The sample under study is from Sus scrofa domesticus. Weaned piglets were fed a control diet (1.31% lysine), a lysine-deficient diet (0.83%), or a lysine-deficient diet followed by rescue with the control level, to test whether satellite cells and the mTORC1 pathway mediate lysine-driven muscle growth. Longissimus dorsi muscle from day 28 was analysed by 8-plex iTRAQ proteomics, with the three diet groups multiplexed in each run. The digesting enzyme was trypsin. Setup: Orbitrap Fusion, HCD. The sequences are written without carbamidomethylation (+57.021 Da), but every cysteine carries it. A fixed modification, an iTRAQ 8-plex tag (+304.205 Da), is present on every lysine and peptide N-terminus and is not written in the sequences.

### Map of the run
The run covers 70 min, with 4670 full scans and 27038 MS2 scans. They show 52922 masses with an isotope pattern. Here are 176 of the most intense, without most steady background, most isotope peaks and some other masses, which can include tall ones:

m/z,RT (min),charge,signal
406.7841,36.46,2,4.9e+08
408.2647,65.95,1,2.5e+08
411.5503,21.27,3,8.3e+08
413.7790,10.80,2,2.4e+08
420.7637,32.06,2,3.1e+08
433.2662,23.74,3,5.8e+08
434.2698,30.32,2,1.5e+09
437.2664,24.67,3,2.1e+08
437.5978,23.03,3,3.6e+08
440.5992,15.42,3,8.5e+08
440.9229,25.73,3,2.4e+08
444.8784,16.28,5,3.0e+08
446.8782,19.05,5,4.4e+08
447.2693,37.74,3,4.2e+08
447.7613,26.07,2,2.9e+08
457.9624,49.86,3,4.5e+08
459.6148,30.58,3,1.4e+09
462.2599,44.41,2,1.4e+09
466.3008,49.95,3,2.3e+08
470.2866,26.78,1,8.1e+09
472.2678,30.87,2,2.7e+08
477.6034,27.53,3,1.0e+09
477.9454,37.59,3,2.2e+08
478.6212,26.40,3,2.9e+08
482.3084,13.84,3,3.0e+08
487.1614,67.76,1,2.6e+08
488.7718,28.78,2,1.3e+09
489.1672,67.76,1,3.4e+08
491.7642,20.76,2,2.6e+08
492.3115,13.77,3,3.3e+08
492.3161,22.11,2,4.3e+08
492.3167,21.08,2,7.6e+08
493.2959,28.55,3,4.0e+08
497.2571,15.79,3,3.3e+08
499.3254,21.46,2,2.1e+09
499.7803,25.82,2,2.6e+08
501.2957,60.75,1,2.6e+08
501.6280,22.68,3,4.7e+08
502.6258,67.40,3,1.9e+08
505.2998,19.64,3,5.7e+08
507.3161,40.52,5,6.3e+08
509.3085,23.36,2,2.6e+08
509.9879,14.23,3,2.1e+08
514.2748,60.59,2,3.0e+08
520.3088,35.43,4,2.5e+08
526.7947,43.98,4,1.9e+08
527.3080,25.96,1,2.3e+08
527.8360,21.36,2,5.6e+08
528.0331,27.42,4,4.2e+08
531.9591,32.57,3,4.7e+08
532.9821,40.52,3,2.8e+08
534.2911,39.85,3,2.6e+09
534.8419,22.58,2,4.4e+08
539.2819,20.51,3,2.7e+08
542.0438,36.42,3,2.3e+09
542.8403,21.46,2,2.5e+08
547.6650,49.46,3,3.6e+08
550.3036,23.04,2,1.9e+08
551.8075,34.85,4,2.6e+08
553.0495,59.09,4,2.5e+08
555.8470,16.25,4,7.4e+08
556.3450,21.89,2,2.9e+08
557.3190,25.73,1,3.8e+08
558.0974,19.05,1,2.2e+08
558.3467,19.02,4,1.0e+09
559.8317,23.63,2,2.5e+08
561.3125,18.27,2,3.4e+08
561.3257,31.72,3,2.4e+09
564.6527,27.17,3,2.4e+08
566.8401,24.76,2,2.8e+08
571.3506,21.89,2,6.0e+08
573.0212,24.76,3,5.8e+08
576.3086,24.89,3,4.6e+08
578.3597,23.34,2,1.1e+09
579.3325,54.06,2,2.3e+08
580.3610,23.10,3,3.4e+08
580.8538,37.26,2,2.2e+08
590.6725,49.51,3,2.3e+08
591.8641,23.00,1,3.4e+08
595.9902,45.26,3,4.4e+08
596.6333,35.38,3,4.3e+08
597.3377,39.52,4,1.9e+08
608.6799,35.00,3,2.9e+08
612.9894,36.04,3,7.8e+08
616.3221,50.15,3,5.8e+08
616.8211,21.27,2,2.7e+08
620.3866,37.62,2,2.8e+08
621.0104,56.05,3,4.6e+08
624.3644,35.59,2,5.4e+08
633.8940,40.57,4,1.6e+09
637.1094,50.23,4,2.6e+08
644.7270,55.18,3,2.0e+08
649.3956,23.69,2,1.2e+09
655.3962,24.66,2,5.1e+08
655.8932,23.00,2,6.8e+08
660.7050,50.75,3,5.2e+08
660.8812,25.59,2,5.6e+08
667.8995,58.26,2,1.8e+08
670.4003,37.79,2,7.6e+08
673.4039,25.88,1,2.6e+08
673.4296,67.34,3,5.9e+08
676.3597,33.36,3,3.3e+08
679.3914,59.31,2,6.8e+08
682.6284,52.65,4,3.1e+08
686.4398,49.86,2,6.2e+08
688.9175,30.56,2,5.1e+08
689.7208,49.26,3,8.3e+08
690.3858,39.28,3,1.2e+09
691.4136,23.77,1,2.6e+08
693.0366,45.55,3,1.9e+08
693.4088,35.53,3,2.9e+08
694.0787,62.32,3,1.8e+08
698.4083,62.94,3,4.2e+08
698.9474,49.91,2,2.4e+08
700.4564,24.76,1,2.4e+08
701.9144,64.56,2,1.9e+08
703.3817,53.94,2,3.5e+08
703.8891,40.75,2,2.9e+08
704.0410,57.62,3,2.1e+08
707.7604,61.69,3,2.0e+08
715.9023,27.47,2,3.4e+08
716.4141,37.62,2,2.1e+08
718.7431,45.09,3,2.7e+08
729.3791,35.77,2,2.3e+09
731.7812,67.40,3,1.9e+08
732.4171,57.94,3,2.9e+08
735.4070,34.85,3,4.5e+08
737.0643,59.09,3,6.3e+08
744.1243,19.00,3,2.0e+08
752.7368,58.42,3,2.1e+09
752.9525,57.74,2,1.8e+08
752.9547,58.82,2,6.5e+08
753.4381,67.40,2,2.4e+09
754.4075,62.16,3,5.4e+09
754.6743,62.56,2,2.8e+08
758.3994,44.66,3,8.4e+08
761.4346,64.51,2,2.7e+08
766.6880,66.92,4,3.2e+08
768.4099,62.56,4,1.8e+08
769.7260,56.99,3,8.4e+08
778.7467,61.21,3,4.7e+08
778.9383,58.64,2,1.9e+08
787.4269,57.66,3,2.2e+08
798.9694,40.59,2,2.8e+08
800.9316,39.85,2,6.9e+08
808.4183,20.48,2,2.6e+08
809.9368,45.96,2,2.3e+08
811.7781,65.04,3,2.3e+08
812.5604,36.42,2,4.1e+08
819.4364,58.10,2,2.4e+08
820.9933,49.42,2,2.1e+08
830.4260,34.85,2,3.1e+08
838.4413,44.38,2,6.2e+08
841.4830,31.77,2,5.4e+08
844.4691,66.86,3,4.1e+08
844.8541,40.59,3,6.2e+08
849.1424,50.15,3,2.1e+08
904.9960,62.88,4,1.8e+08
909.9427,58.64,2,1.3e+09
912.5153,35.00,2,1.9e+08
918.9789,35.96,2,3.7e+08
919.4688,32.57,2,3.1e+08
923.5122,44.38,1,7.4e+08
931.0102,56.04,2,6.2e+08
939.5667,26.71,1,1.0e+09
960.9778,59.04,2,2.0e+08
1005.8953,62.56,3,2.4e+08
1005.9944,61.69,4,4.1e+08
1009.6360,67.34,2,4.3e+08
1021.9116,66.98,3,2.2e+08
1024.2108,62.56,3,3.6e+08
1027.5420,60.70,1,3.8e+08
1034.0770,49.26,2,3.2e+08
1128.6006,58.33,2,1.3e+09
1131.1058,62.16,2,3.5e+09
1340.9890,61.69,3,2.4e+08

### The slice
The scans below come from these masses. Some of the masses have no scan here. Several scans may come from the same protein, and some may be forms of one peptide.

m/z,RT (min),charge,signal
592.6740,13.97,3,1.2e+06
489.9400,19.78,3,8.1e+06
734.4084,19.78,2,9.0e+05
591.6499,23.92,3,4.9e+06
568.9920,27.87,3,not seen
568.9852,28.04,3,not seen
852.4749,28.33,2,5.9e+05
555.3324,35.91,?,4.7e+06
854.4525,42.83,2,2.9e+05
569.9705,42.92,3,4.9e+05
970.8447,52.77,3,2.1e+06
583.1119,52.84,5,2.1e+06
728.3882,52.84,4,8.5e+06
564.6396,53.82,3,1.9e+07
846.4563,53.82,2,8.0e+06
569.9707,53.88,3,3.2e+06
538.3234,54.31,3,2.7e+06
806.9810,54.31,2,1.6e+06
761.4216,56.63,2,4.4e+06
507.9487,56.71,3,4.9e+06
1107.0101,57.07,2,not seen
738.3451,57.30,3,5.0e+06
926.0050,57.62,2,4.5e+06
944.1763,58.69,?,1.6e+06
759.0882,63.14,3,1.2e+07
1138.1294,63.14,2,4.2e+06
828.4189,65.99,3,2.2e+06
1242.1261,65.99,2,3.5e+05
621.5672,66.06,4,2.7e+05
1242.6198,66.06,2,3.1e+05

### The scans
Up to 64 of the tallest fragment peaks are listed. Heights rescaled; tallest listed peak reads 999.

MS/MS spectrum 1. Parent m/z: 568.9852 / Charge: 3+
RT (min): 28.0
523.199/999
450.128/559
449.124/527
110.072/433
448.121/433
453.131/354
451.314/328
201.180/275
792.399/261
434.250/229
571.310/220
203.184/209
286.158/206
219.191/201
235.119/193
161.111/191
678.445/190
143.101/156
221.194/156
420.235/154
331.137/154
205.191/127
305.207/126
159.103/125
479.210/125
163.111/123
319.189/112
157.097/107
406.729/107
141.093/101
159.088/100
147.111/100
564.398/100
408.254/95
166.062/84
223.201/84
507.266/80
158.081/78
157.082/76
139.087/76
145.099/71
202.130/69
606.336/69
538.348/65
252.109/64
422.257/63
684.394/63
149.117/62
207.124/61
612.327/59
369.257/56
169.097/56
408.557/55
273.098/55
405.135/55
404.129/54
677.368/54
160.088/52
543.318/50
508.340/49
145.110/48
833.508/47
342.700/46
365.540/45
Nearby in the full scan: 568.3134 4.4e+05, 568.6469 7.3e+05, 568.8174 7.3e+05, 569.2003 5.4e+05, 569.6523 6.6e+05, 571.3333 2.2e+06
Potential peptides:
1. DSVADPHNLK as its M+1 isotope - confident, 99%
Annotated peaks: 110.072 (imm(H)); 408.254 (y4^2+); 420.235 (b1); 451.314 (y1); 507.266 (b2); 564.398 (y2); 606.336 (b3); 677.368 (b4); 678.445 (y3); 792.399 (b5)

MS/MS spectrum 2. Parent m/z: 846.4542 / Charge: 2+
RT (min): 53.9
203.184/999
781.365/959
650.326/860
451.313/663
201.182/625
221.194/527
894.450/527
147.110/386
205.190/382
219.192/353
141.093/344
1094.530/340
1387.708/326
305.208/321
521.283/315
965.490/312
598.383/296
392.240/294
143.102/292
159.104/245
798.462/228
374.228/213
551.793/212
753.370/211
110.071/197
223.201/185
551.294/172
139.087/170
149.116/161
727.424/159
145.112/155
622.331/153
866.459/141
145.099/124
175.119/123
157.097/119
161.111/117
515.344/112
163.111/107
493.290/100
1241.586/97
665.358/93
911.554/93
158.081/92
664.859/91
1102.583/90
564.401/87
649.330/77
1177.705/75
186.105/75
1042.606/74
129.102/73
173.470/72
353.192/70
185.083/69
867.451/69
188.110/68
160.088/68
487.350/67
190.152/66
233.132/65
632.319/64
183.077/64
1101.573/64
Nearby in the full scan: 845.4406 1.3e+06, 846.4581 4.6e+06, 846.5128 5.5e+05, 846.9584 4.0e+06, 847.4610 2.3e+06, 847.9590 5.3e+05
Potential peptides:
1. SEEMIAEFK - confident, 99%
Annotated peaks: 392.240 (b1); 451.313 (y1); 493.290 (a2); 521.283 (b2); 598.383 (y2); 622.331 (a3); 632.319 (b3-H2O); 650.326 (b3); 727.424 (y3); 753.370 (a4); 781.365 (b4); 798.462 (y4); 866.459 (a5); 894.450 (b5); 911.554 (y5); 965.490 (b6); 1094.530 (b7); 1241.586 (b8)

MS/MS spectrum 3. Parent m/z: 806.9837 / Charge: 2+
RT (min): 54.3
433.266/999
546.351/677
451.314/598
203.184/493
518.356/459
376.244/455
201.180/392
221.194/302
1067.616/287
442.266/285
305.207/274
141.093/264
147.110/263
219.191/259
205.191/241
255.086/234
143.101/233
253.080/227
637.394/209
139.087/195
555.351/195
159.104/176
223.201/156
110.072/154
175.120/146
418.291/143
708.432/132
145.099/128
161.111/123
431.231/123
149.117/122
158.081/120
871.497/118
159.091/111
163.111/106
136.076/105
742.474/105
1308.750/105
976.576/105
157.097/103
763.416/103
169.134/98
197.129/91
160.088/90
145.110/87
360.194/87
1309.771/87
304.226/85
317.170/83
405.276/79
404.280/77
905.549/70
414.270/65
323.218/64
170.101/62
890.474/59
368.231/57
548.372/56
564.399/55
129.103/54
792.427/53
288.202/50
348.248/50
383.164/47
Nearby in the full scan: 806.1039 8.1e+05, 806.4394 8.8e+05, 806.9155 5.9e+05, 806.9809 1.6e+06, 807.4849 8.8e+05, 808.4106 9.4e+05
Potential peptides:
1. AGIPVYAWK - confident, 99%
Annotated peaks: 136.076 (imm(Y)); 159.091 (imm(W)); 376.244 (b1); 405.276 (a2); 431.231 (internal-PVYA); 433.266 (b2); 451.314 (y1); 518.356 (a3); 546.351 (b3); 637.394 (y2); 708.432 (y3); 742.474 (b5); 871.497 (y4); 905.549 (b6); 976.576 (b7); 1067.616 (y6)

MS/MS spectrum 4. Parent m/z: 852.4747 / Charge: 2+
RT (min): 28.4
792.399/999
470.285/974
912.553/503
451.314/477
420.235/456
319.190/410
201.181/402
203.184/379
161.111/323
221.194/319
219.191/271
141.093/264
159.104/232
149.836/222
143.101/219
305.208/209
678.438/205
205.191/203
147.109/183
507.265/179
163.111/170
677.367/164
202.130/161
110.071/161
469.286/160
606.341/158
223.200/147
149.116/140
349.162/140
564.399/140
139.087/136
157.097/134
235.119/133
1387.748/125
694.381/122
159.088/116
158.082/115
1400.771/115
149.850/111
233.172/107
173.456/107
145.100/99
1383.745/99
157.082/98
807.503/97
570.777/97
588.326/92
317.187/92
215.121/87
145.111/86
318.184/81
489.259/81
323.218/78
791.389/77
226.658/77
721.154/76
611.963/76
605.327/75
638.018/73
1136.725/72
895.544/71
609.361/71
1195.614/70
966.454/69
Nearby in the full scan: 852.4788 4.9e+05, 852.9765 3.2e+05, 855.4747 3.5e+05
Potential peptides:
1. DSVADPHNLK - confident, 99%
Annotated peaks: 110.071 (imm(H)); 305.208 (cleaved tag); 420.235 (b1); 451.314 (y1); 489.259 (b2-H2O); 507.265 (b2); 564.399 (y2); 570.777 (b8^2+); 588.326 (b3-H2O); 606.341 (b3); 677.367 (b4); 678.438 (y3); 792.399 (b5); 912.553 (y5)

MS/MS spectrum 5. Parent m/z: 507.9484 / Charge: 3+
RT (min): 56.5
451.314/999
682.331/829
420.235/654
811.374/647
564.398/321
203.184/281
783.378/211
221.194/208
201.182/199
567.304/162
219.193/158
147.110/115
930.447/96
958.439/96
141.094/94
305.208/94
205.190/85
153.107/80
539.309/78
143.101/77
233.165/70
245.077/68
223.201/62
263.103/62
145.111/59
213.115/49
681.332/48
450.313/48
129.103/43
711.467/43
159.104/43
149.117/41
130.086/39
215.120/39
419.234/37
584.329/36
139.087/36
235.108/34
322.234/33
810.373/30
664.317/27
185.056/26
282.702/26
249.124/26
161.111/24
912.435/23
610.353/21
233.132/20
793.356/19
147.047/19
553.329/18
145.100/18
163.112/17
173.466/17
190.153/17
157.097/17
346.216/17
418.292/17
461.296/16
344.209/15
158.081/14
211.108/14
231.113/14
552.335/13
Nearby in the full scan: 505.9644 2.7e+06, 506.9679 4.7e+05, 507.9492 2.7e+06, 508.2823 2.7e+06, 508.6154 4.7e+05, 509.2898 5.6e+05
Potential peptides:
1. DFDEFLK - confident, 99%
Annotated peaks: 235.108 (internal-FD-CO); 245.077 (internal-DE); 263.103 (internal-FD); 282.702 (y2^2+); 305.208 (cleaved tag); 420.235 (b1); 451.314 (y1); 539.309 (a2); 564.398 (y2); 567.304 (b2); 664.317 (b3-H2O); 682.331 (b3); 711.467 (y3); 783.378 (a4); 793.356 (b4-H2O); 811.374 (b4); 930.447 (a5); 958.439 (b5)

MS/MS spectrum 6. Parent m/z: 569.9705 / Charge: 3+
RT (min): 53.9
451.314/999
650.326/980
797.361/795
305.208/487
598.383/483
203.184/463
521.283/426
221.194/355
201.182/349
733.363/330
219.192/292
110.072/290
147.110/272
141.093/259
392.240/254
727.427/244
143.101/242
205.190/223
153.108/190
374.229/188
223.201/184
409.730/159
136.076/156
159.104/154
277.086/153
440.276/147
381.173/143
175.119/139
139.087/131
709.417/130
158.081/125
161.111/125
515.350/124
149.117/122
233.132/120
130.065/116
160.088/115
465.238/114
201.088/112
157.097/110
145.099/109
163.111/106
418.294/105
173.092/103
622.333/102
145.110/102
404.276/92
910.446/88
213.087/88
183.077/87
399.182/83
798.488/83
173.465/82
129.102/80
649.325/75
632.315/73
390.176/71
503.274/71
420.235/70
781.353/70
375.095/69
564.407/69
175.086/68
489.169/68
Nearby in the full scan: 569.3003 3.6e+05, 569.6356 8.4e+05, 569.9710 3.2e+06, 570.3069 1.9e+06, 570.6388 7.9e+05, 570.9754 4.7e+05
Relative to scan 2, the neutral mass is about 16.00 Da heavier. Recurring here: that scan's b1, b2, b3, y1, y2 and y3. Moved by the same mass: that scan's b4 to 797.361, b5 to 910.446.
Potential peptides:
1. SEEM[Oxidation]IAEFK - confident, 99%
Annotated peaks: 392.240 (b1); 451.314 (y1); 503.274 (b2-H2O); 521.283 (b2); 598.383 (y2); 622.333 (a3); 632.315 (b3-H2O); 650.326 (b3); 709.417 (y3-H2O); 727.427 (y3); 733.363 (b4-CH4SO); 797.361 (b4); 910.446 (b5)

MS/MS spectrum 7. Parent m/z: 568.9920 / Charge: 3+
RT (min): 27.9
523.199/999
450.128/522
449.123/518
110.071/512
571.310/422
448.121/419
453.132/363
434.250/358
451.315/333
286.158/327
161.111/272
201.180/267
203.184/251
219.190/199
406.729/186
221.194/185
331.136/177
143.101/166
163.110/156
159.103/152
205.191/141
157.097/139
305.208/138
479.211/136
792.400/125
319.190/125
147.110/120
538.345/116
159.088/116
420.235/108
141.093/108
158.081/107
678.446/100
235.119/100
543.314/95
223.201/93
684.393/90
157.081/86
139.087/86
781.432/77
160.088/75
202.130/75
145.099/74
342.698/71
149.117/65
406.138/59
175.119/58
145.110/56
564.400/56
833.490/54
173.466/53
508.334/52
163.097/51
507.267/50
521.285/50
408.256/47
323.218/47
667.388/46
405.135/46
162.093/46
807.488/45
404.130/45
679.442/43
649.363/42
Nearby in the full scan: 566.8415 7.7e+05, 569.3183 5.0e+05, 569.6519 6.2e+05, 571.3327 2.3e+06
Potential peptides:
1. DSVADPHNLK as its M+1 isotope - likely, 80%
2. anything else - unlikely, 20%
Annotated peaks: 110.071 (imm(H)); 408.256 (y4^2+); 420.235 (b1); 451.315 (y1); 507.267 (b2); 564.400 (y2); 678.446 (y3); 792.400 (b5)

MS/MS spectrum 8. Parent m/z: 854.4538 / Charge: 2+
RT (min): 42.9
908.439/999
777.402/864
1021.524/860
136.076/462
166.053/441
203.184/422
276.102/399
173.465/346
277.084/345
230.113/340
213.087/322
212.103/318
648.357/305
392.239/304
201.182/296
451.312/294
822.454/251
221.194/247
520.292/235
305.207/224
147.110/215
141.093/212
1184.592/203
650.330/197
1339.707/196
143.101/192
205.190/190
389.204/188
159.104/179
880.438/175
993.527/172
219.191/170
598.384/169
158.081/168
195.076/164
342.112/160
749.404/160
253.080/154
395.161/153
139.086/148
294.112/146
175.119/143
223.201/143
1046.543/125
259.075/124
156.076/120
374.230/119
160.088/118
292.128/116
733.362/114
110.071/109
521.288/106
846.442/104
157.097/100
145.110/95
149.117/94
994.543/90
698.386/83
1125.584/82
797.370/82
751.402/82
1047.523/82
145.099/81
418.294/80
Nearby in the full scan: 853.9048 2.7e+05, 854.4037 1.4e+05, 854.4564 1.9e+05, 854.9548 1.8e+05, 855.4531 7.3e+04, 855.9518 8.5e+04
Same neutral mass as scan 6, at another charge, but 11 min earlier. The peaks in common include scan 6's b1, b2, b3, b4, y1 and y2.
Potential peptides:
1. SEEM[Oxidation]IAEFK - likely, 75%
2. anything else - unlikely, 25%
Annotated peaks: 392.239 (b1); 451.312 (y1); 521.288 (b2); 598.384 (y2); 650.330 (b3); 733.362 (b4-CH4SO); 797.370 (b4); 822.454 (prec-CH4SO^2+)

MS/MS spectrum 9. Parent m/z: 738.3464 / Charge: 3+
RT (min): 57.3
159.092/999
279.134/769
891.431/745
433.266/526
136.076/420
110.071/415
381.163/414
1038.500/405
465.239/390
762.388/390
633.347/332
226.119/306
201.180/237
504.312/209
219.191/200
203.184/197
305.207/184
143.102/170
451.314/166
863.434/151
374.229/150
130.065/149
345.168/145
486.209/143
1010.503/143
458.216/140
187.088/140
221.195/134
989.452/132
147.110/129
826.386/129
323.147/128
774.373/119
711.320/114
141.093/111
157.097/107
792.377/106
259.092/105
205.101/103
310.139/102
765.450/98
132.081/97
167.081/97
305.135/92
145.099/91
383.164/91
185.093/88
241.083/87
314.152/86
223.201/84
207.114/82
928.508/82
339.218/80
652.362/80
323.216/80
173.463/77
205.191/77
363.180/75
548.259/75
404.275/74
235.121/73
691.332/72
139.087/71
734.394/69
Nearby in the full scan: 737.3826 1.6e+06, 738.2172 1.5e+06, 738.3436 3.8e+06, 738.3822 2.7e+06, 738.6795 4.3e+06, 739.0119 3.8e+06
Potential peptides:
1. QAEEEFWYGQHPQPY - confident, 99%
Annotated peaks: 110.071 (imm(H)); 136.076 (imm(Y)); 159.092 (imm(W)); 226.119 (internal-PQ); 241.083 (internal-EE-H2O); 259.092 (internal-EE); 279.134 (y2); 323.147 (internal-GQH); 433.266 (b1); 486.209 (internal-YGQH); 504.312 (b2); 633.347 (b3); 734.394 (a4); 762.388 (b4); 826.386 (y7); 863.434 (a5); 891.431 (b5); 989.452 (y8); 1010.503 (a6); 1038.500 (b6)

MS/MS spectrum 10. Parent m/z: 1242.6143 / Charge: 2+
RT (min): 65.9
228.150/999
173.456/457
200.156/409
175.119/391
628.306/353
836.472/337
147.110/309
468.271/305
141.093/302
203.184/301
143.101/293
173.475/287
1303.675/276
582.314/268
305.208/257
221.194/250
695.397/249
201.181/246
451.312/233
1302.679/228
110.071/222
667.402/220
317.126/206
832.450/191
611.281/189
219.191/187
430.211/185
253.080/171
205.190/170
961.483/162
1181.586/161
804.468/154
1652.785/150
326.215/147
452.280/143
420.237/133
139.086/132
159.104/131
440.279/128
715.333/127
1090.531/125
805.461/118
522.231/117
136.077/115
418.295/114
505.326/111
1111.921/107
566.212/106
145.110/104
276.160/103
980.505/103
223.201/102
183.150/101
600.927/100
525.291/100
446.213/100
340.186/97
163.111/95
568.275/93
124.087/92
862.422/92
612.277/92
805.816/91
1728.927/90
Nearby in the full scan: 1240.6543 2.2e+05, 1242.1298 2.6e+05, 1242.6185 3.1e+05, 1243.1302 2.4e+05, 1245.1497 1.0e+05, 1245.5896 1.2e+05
Potential peptides:
1. YGGLHFSDLVEVFSPPGSDR as its M+1 isotope - confident, 99%
Annotated peaks: 110.071 (imm(H)); 136.077 (imm(Y)); 175.119 (y1); 440.279 (a1); 468.271 (b1); 525.291 (b2); 582.314 (b3); 611.281 (y6-NH3); 628.306 (y6); 667.402 (a4); 695.397 (b4); 715.333 (y7); 804.468 (a5); 832.450 (b5); 862.422 (y8); 961.483 (y9); 1090.531 (y10); 1181.586 (b8); 1302.679 (y12); 1303.675 (y12 iso1)

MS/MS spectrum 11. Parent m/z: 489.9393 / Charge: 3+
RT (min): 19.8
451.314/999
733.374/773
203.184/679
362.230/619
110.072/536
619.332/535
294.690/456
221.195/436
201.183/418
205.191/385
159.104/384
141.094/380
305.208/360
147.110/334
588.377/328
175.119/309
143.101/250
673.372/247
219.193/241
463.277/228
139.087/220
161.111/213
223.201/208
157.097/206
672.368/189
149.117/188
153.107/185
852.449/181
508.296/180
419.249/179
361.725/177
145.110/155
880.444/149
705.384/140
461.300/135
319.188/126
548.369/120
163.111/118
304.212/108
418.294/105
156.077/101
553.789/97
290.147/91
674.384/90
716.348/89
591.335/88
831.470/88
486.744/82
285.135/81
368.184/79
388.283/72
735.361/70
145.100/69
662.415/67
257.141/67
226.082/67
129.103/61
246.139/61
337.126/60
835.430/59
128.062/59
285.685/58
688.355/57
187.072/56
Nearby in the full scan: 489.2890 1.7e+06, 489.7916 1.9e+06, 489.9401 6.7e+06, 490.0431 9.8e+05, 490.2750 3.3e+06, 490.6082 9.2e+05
Potential peptides:
1. GEQNFHK - probable, 95%
Annotated peaks: 110.072 (imm(H)); 294.690 (y2^2+); 362.230 (b1); 451.314 (y1); 463.277 (a2); 553.789 (y6^2+); 588.377 (y2); 591.335 (a3); 619.332 (b3); 705.384 (a4); 716.348 (b4-NH3); 733.374 (b4); 831.470 (y4-H2O); 852.449 (a5); 880.444 (b5)

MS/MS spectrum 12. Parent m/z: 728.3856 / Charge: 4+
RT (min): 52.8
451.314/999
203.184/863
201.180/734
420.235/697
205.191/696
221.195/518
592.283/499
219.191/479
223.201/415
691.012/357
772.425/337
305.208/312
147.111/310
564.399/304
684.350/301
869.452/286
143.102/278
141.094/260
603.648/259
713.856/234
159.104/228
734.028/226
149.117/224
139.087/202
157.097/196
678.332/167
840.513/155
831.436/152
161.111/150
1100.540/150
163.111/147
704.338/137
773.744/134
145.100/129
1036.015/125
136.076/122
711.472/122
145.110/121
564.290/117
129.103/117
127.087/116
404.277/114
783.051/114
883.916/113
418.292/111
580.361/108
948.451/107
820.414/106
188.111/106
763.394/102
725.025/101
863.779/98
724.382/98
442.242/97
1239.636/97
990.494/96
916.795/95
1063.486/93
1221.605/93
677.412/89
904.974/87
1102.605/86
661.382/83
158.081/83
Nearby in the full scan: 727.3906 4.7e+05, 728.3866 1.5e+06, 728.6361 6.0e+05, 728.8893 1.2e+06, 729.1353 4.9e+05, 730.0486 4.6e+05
Relative to scan 5, the neutral mass is about 1388.69 Da heavier. Shared peaks include scan 5's b1, y1, y2 and y3.
Potential peptides:
1. DGDKNNDGRIDFDEFLK - confident, 99%
Annotated peaks: 420.235 (b1); 442.242 (internal-DGRI); 451.314 (y1); 564.290 (a3); 564.399 (y2); 592.283 (b3); 603.648 (b11^3+); 684.350 (b7^2+); 691.012 (b13^3+); 704.338 (b8-NH3^2+); 711.472 (y3); 734.028 (b14^3+); 772.425 (y10^2+); 773.744 (y14^3+); 783.051 (b15^3+); 840.513 (y4); 904.974 (b11^2+); 1036.015 (b13^2+); 1100.540 (b14^2+); 1102.605 (y6); 1221.605 (b16-H2O^2+)

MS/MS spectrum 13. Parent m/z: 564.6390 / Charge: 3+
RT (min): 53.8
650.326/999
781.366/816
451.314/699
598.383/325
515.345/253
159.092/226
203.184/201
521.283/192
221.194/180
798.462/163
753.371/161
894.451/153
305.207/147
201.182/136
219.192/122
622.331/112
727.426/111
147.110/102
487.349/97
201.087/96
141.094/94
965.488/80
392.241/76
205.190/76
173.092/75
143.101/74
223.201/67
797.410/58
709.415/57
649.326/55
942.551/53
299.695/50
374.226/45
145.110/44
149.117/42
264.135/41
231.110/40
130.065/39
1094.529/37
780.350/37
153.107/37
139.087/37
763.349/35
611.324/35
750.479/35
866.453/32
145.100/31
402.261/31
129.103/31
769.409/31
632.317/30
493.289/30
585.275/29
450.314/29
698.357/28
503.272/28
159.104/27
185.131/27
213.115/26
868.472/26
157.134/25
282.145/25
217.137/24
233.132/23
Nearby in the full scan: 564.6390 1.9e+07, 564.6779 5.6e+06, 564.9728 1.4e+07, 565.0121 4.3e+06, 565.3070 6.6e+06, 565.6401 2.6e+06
Same neutral mass as scan 2, in a different charge state and at about the same time. Recurring here: scan 2's b4, b5, b6, b7, y1, y2, y3 and y4.
Potential peptides:
1. SEEMIAEFK - confident, 99%
Annotated peaks: 173.092 (internal-AE-CO); 201.087 (internal-AE); 299.695 (y2^2+); 392.241 (b1); 451.314 (y1); 493.289 (a2); 503.272 (b2-H2O); 521.283 (b2); 598.383 (y2); 622.331 (a3); 632.317 (b3-H2O); 650.326 (b3); 709.415 (y3-H2O); 727.426 (y3); 753.371 (a4); 763.349 (b4-H2O); 781.366 (b4); 798.462 (y4); 866.453 (a5); 894.451 (b5); 965.488 (b6); 1094.529 (b7)

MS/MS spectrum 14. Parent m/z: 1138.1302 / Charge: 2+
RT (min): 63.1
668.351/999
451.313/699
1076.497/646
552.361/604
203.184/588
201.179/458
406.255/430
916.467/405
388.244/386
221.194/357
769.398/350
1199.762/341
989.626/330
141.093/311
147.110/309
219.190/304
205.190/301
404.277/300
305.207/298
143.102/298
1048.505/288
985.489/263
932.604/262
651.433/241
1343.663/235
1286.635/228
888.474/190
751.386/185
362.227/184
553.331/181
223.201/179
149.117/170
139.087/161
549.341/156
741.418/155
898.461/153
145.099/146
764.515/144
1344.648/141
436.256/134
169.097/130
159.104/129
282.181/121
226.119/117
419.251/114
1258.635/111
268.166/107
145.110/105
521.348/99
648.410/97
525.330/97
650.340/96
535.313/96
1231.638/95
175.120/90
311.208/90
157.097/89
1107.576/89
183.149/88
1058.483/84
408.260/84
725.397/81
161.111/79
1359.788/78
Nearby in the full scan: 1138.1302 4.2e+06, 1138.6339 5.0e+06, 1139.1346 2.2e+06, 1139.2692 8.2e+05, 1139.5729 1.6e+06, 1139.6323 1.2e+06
Potential peptides:
1. TFDTFCPLGPALVTK - confident, 99%
Annotated peaks: 169.097 (internal-PA); 226.119 (internal-GPA); 268.166 (internal-PLG); 282.181 (internal-PAL); 406.255 (b1); 436.256 (internal-PLGPA); 451.313 (y1); 525.330 (a2); 535.313 (b2-H2O); 549.341 (internal-PLGPAL); 552.361 (y2); 553.331 (b2); 650.340 (b3-H2O); 651.433 (y3); 668.351 (b3); 751.386 (b4-H2O); 764.515 (y4); 769.398 (b4); 888.474 (a5); 898.461 (b5-H2O); 916.467 (b5); 932.604 (y6); 989.626 (y7); 1048.505 (a6); 1058.483 (b6-H2O); 1076.497 (b6); 1199.762 (y9); 1258.635 (a8); 1286.635 (b8); 1343.663 (b9); 1359.788 (y10)

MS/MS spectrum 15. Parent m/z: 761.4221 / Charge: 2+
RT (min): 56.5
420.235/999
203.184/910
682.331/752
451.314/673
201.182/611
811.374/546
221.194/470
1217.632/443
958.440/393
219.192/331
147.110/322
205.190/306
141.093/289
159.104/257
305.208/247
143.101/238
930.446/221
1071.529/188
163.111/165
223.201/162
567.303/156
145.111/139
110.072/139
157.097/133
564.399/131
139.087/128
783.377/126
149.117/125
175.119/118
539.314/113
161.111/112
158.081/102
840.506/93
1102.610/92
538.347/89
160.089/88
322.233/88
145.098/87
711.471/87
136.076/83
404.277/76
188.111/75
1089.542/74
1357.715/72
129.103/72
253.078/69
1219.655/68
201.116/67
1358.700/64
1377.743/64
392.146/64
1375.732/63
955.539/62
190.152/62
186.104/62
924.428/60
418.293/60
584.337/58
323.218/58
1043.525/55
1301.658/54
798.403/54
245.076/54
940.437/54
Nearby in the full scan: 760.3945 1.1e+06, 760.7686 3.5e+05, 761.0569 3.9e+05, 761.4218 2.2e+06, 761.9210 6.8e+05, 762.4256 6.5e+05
Same neutral mass as scan 5, in a different charge state and at about the same time. Recurring here: scan 5's b1, b2, b3, b4, b5, y1, y2 and y3.
Potential peptides:
1. DFDEFLK - confident, 99%
Annotated peaks: 392.146 (internal-FDE); 420.235 (b1); 451.314 (y1); 539.314 (a2); 564.399 (y2); 567.303 (b2); 682.331 (b3); 711.471 (y3); 783.377 (a4); 811.374 (b4); 840.506 (y4); 930.446 (a5); 940.437 (b5-H2O); 955.539 (y5); 958.440 (b5); 1043.525 (a6); 1071.529 (b6); 1102.610 (y6)

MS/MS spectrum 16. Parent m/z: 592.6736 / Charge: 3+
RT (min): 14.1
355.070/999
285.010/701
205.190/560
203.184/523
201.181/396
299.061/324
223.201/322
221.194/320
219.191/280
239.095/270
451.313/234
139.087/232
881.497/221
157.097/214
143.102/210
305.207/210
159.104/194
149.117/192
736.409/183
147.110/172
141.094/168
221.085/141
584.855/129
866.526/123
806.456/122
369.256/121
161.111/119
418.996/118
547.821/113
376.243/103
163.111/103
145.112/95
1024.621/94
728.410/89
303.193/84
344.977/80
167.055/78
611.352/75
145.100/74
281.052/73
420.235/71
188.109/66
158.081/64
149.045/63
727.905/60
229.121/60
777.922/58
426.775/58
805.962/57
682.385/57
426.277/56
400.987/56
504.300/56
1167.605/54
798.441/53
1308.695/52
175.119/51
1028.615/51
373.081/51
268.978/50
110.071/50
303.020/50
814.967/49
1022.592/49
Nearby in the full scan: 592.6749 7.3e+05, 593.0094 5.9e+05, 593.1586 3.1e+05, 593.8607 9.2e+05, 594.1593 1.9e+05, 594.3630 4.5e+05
Potential peptides:
1. KNENACK - probable, 90%
Annotated peaks: 369.256 (b1^2+); 426.277 (b2^2+); 426.775 (b2^2+ iso1); 451.313 (y1); 547.821 (b4^2+); 611.352 (y2); 682.385 (y3); 1308.695 (b6-NH3)

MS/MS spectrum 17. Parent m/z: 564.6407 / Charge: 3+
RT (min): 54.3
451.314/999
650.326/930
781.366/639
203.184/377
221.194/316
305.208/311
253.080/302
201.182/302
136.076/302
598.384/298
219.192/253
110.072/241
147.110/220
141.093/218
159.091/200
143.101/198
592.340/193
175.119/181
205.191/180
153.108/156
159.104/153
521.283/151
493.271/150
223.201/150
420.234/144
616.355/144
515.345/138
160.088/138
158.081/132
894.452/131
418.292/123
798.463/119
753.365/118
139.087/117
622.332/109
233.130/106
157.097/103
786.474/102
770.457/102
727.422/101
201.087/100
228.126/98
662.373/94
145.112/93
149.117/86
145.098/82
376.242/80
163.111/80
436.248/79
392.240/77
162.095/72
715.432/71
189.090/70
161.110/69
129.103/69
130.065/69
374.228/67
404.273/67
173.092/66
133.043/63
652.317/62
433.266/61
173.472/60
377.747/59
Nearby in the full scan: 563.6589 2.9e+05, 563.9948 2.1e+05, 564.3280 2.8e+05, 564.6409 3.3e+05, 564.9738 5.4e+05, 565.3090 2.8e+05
The same precursor as scan 13. The peaks in common include that scan's b2, b3, b4, b5, y1, y2, y3 and y4.
Potential peptides:
1. SEEMIAEFK - confident, 99%
Annotated peaks: 392.240 (b1); 451.314 (y1); 521.283 (b2); 598.384 (y2); 622.332 (a3); 650.326 (b3); 727.422 (y3); 753.365 (a4); 781.366 (b4); 798.463 (y4); 894.452 (b5)

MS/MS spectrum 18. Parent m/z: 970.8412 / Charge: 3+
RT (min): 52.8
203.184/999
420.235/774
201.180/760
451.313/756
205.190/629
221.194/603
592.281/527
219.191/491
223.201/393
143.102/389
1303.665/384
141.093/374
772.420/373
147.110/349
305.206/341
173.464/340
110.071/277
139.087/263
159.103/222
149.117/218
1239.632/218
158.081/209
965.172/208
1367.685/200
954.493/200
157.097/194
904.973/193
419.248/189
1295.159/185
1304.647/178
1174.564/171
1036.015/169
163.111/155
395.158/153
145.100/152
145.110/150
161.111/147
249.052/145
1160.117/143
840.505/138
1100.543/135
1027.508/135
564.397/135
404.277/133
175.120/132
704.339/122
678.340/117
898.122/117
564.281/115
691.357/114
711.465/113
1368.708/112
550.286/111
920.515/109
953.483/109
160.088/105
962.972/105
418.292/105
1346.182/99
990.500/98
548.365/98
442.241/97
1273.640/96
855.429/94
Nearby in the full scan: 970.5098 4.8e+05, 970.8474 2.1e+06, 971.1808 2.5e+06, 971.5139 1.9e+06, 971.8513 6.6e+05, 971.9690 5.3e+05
The same neutral mass as scan 12, in a different charge state and at about the same time. The peaks in common include scan 12's b3, b11^2+, b13^2+, y1, y2, y3, y4 and y10^2+.
Potential peptides:
1. DGDKNNDGRIDFDEFLK - confident, 99%
Annotated peaks: 420.235 (b1); 451.313 (y1); 564.281 (a3); 564.397 (y2); 592.281 (b3); 704.339 (b8-NH3^2+); 711.465 (y3); 772.420 (y10^2+); 840.505 (y4); 904.973 (b11^2+); 965.172 (prec-NH3^3+); 1027.508 (b13-NH3^2+); 1036.015 (b13^2+); 1160.117 (y14^2+); 1367.685 (b7)

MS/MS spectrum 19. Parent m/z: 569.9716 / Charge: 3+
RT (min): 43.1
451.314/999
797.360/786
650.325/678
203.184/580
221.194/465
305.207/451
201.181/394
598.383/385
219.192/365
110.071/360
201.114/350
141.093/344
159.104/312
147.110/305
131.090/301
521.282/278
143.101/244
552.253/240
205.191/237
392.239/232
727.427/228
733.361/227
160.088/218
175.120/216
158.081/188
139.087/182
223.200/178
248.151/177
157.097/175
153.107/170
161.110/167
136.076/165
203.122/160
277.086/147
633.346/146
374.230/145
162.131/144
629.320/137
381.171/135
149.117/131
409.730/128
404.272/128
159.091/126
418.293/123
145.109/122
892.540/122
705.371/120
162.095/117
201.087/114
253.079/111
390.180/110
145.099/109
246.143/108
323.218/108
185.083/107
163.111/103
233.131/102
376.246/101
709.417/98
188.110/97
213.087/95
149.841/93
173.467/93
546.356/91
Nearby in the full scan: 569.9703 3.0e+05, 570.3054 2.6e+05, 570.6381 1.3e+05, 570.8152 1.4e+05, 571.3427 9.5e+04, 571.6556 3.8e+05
The same precursor as scan 6, but 11 min earlier. Shared peaks include scan 6's b1, b2, b3, b4, y1, y2 and y3.
Potential peptides:
1. SEEM[Oxidation]IAEFK - confident, 99%
Annotated peaks: 392.239 (b1); 451.314 (y1); 521.282 (b2); 598.383 (y2); 650.325 (b3); 709.417 (y3-H2O); 727.427 (y3); 733.361 (b4-CH4SO); 797.360 (b4)

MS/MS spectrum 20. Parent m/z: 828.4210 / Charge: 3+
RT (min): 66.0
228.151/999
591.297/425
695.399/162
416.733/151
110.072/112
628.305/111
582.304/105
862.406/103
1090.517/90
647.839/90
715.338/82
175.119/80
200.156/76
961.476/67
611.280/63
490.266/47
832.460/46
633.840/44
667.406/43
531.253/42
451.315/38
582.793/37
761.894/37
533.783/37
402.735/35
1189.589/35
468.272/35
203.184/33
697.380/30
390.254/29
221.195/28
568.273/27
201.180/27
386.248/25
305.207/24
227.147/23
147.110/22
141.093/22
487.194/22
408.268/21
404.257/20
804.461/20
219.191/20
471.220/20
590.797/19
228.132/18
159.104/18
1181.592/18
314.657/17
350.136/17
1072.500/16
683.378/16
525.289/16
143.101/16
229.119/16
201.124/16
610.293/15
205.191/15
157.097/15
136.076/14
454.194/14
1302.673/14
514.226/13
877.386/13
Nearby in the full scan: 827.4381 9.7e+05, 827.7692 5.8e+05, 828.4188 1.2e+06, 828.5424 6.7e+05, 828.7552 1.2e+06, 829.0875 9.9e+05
Potential peptides:
1. YGGLHFSDLVEVFSPPGSDR - confident, 99%
Annotated peaks: 110.072 (imm(H)); 136.076 (imm(Y)); 175.119 (y1); 201.124 (internal-DL-CO); 229.119 (internal-DL); 314.657 (y6^2+); 350.136 (internal-FSD); 416.733 (b5^2+); 454.194 (internal-PPGSD); 468.272 (b1); 487.194 (internal-HFSD); 490.266 (b6^2+); 514.226 (y5-NH3); 525.289 (b2); 531.253 (y5); 533.783 (b7^2+); 591.297 (b8^2+); 610.293 (y6-H2O); 611.280 (y6-NH3); 628.305 (y6); 647.839 (b9^2+); 667.406 (a4); 695.399 (b4); 697.380 (b10^2+); 715.338 (y7); 761.894 (b11^2+); 832.460 (b5); 862.406 (y8); 961.476 (y9); 1072.500 (y10-H2O); 1090.517 (y10); 1181.592 (b8); 1189.589 (y11); 1302.673 (y12)

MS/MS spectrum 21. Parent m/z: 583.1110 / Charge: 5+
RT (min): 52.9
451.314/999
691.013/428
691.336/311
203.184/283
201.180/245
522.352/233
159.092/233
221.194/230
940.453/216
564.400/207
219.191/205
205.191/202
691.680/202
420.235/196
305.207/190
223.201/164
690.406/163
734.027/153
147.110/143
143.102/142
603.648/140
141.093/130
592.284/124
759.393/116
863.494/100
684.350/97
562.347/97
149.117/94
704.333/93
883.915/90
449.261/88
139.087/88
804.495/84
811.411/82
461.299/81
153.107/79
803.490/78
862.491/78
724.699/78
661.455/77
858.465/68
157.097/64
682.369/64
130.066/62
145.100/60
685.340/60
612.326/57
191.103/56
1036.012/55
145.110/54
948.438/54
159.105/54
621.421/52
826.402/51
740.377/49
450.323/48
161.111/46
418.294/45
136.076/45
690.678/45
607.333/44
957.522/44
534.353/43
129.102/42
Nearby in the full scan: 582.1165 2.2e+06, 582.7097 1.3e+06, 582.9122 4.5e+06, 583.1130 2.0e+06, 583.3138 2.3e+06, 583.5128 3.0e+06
Potential peptides:
1. DGDKNNDGRIDFDEFLK as its M+1 isotope - confident, 99%
Annotated peaks: 420.235 (b1); 449.261 (a2); 451.314 (y1); 564.400 (y2); 592.284 (b3); 603.648 (b11^3+); 684.350 (b7^2+); 691.013 (b13^3+); 734.027 (b14^3+); 1036.012 (b13^2+)

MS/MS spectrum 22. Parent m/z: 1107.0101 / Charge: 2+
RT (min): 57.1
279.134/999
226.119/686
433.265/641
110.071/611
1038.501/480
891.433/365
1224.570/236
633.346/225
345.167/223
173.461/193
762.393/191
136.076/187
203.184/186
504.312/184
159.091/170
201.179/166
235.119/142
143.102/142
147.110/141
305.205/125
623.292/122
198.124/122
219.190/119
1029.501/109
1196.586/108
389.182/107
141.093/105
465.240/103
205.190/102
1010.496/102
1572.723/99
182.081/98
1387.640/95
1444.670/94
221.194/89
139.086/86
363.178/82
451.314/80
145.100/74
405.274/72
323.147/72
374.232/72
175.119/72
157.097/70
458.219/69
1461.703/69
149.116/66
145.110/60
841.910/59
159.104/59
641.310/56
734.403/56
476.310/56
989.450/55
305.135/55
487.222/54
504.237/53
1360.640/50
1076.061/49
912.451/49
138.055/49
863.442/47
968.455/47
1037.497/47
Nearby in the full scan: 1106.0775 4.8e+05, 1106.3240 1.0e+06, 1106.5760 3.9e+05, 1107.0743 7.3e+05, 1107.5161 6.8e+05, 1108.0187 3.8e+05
Same neutral mass as scan 9, in a different charge state and at about the same time. Recurring here: scan 9's b1, b2, b3, b4, b5, b6, y2 and y8.
Potential peptides:
1. QAEEEFWYGQHPQPY - confident, 99%
Annotated peaks: 110.071 (imm(H)); 136.076 (imm(Y)); 159.091 (imm(W)); 182.081 (y1); 198.124 (internal-PQ-CO); 226.119 (internal-PQ); 235.119 (internal-HP); 279.134 (y2); 323.147 (internal-GQH); 363.178 (internal-QHP); 389.182 (y3-H2O); 405.274 (a1); 433.265 (b1); 476.310 (a2); 487.222 (y4-NH3); 504.237 (y4); 504.312 (b2); 633.346 (b3); 641.310 (y5); 762.393 (b4); 863.442 (a5); 891.433 (b5); 989.450 (y8); 1038.501 (b6); 1196.586 (a7); 1224.570 (b7); 1387.640 (b8); 1444.670 (b9); 1572.723 (b10)

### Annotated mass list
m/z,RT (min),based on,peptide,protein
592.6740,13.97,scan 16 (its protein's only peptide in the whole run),KNENACK,ASPH (rests on one peptide)
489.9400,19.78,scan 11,GEQNFHK,Collagen alpha-2(VI) chain (A0A480W6C8)
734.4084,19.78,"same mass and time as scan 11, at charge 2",GEQNFHK,Collagen alpha-2(VI) chain (A0A480W6C8)
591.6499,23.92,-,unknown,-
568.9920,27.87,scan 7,DSVADPHNLK as its M+1 isotope (uncertain),"Fumarylacetoacetase-like C-terminal domain-containing protein (A0A8D1HDF6), if the peptide is right"
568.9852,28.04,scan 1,DSVADPHNLK as its M+1 isotope,Fumarylacetoacetase-like C-terminal domain-containing protein (A0A8D1HDF6)
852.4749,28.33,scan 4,DSVADPHNLK,Fumarylacetoacetase-like C-terminal domain-containing protein (A0A8D1HDF6)
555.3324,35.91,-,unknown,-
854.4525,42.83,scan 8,SEEM[Oxidation]IAEFK (uncertain),"TNNC2, if the peptide is right"
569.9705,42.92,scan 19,SEEM[Oxidation]IAEFK,TNNC2
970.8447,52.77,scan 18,DGDKNNDGRIDFDEFLK,TNNC2
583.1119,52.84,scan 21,DGDKNNDGRIDFDEFLK as its M+1 isotope,TNNC2
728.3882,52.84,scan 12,DGDKNNDGRIDFDEFLK,TNNC2
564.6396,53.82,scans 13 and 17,SEEMIAEFK,TNNC2
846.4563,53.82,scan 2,SEEMIAEFK,TNNC2
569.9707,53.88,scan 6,SEEM[Oxidation]IAEFK,TNNC2
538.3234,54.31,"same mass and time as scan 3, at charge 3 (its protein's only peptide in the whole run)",AGIPVYAWK,AHCY (rests on one peptide)
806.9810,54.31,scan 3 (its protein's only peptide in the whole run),AGIPVYAWK,AHCY (rests on one peptide)
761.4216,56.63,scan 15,DFDEFLK,TNNC2
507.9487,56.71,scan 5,DFDEFLK,TNNC2
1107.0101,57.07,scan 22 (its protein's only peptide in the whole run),QAEEEFWYGQHPQPY,NADH dehydrogenase [ubiquinone] 1 beta subcomplex subunit 9 (A0A8D1V2C8) (rests on one peptide)
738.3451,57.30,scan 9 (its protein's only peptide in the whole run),QAEEEFWYGQHPQPY,NADH dehydrogenase [ubiquinone] 1 beta subcomplex subunit 9 (A0A8D1V2C8) (rests on one peptide)
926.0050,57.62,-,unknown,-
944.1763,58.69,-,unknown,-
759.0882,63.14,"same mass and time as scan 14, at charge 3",TFDTFCPLGPALVTK,Fumarylacetoacetase-like C-terminal domain-containing protein (A0A8D1HDF6)
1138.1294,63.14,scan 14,TFDTFCPLGPALVTK,Fumarylacetoacetase-like C-terminal domain-containing protein (A0A8D1HDF6)
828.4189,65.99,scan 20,YGGLHFSDLVEVFSPPGSDR,Collagen alpha-2(VI) chain (A0A480W6C8)
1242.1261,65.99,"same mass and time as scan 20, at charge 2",YGGLHFSDLVEVFSPPGSDR,Collagen alpha-2(VI) chain (A0A480W6C8)
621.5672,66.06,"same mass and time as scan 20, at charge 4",YGGLHFSDLVEVFSPPGSDR,Collagen alpha-2(VI) chain (A0A480W6C8)
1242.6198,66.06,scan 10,YGGLHFSDLVEVFSPPGSDR as its M+1 isotope,Collagen alpha-2(VI) chain (A0A480W6C8)

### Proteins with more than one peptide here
- Scans 1, 4 and 14: 2 peptides of Fumarylacetoacetase-like C-terminal domain-containing protein (A0A8D1HDF6). These scans cover residues 227-251 of its 331 residues. Scan 7 may belong here too.
- Scans 2, 5, 6, 12, 13, 15, 17, 18, 19 and 21: 3 peptides of Troponin C, skeletal muscle (TNNC2, P02587). These scans cover residues 12-20 and 137-153 of its 159 residues. Scan 8 may belong here too.
- Scans 10, 11 and 20: 2 peptides of Collagen alpha-2(VI) chain (A0A480W6C8). These scans cover residues 104-123 and 853-859 of its 1027 residues.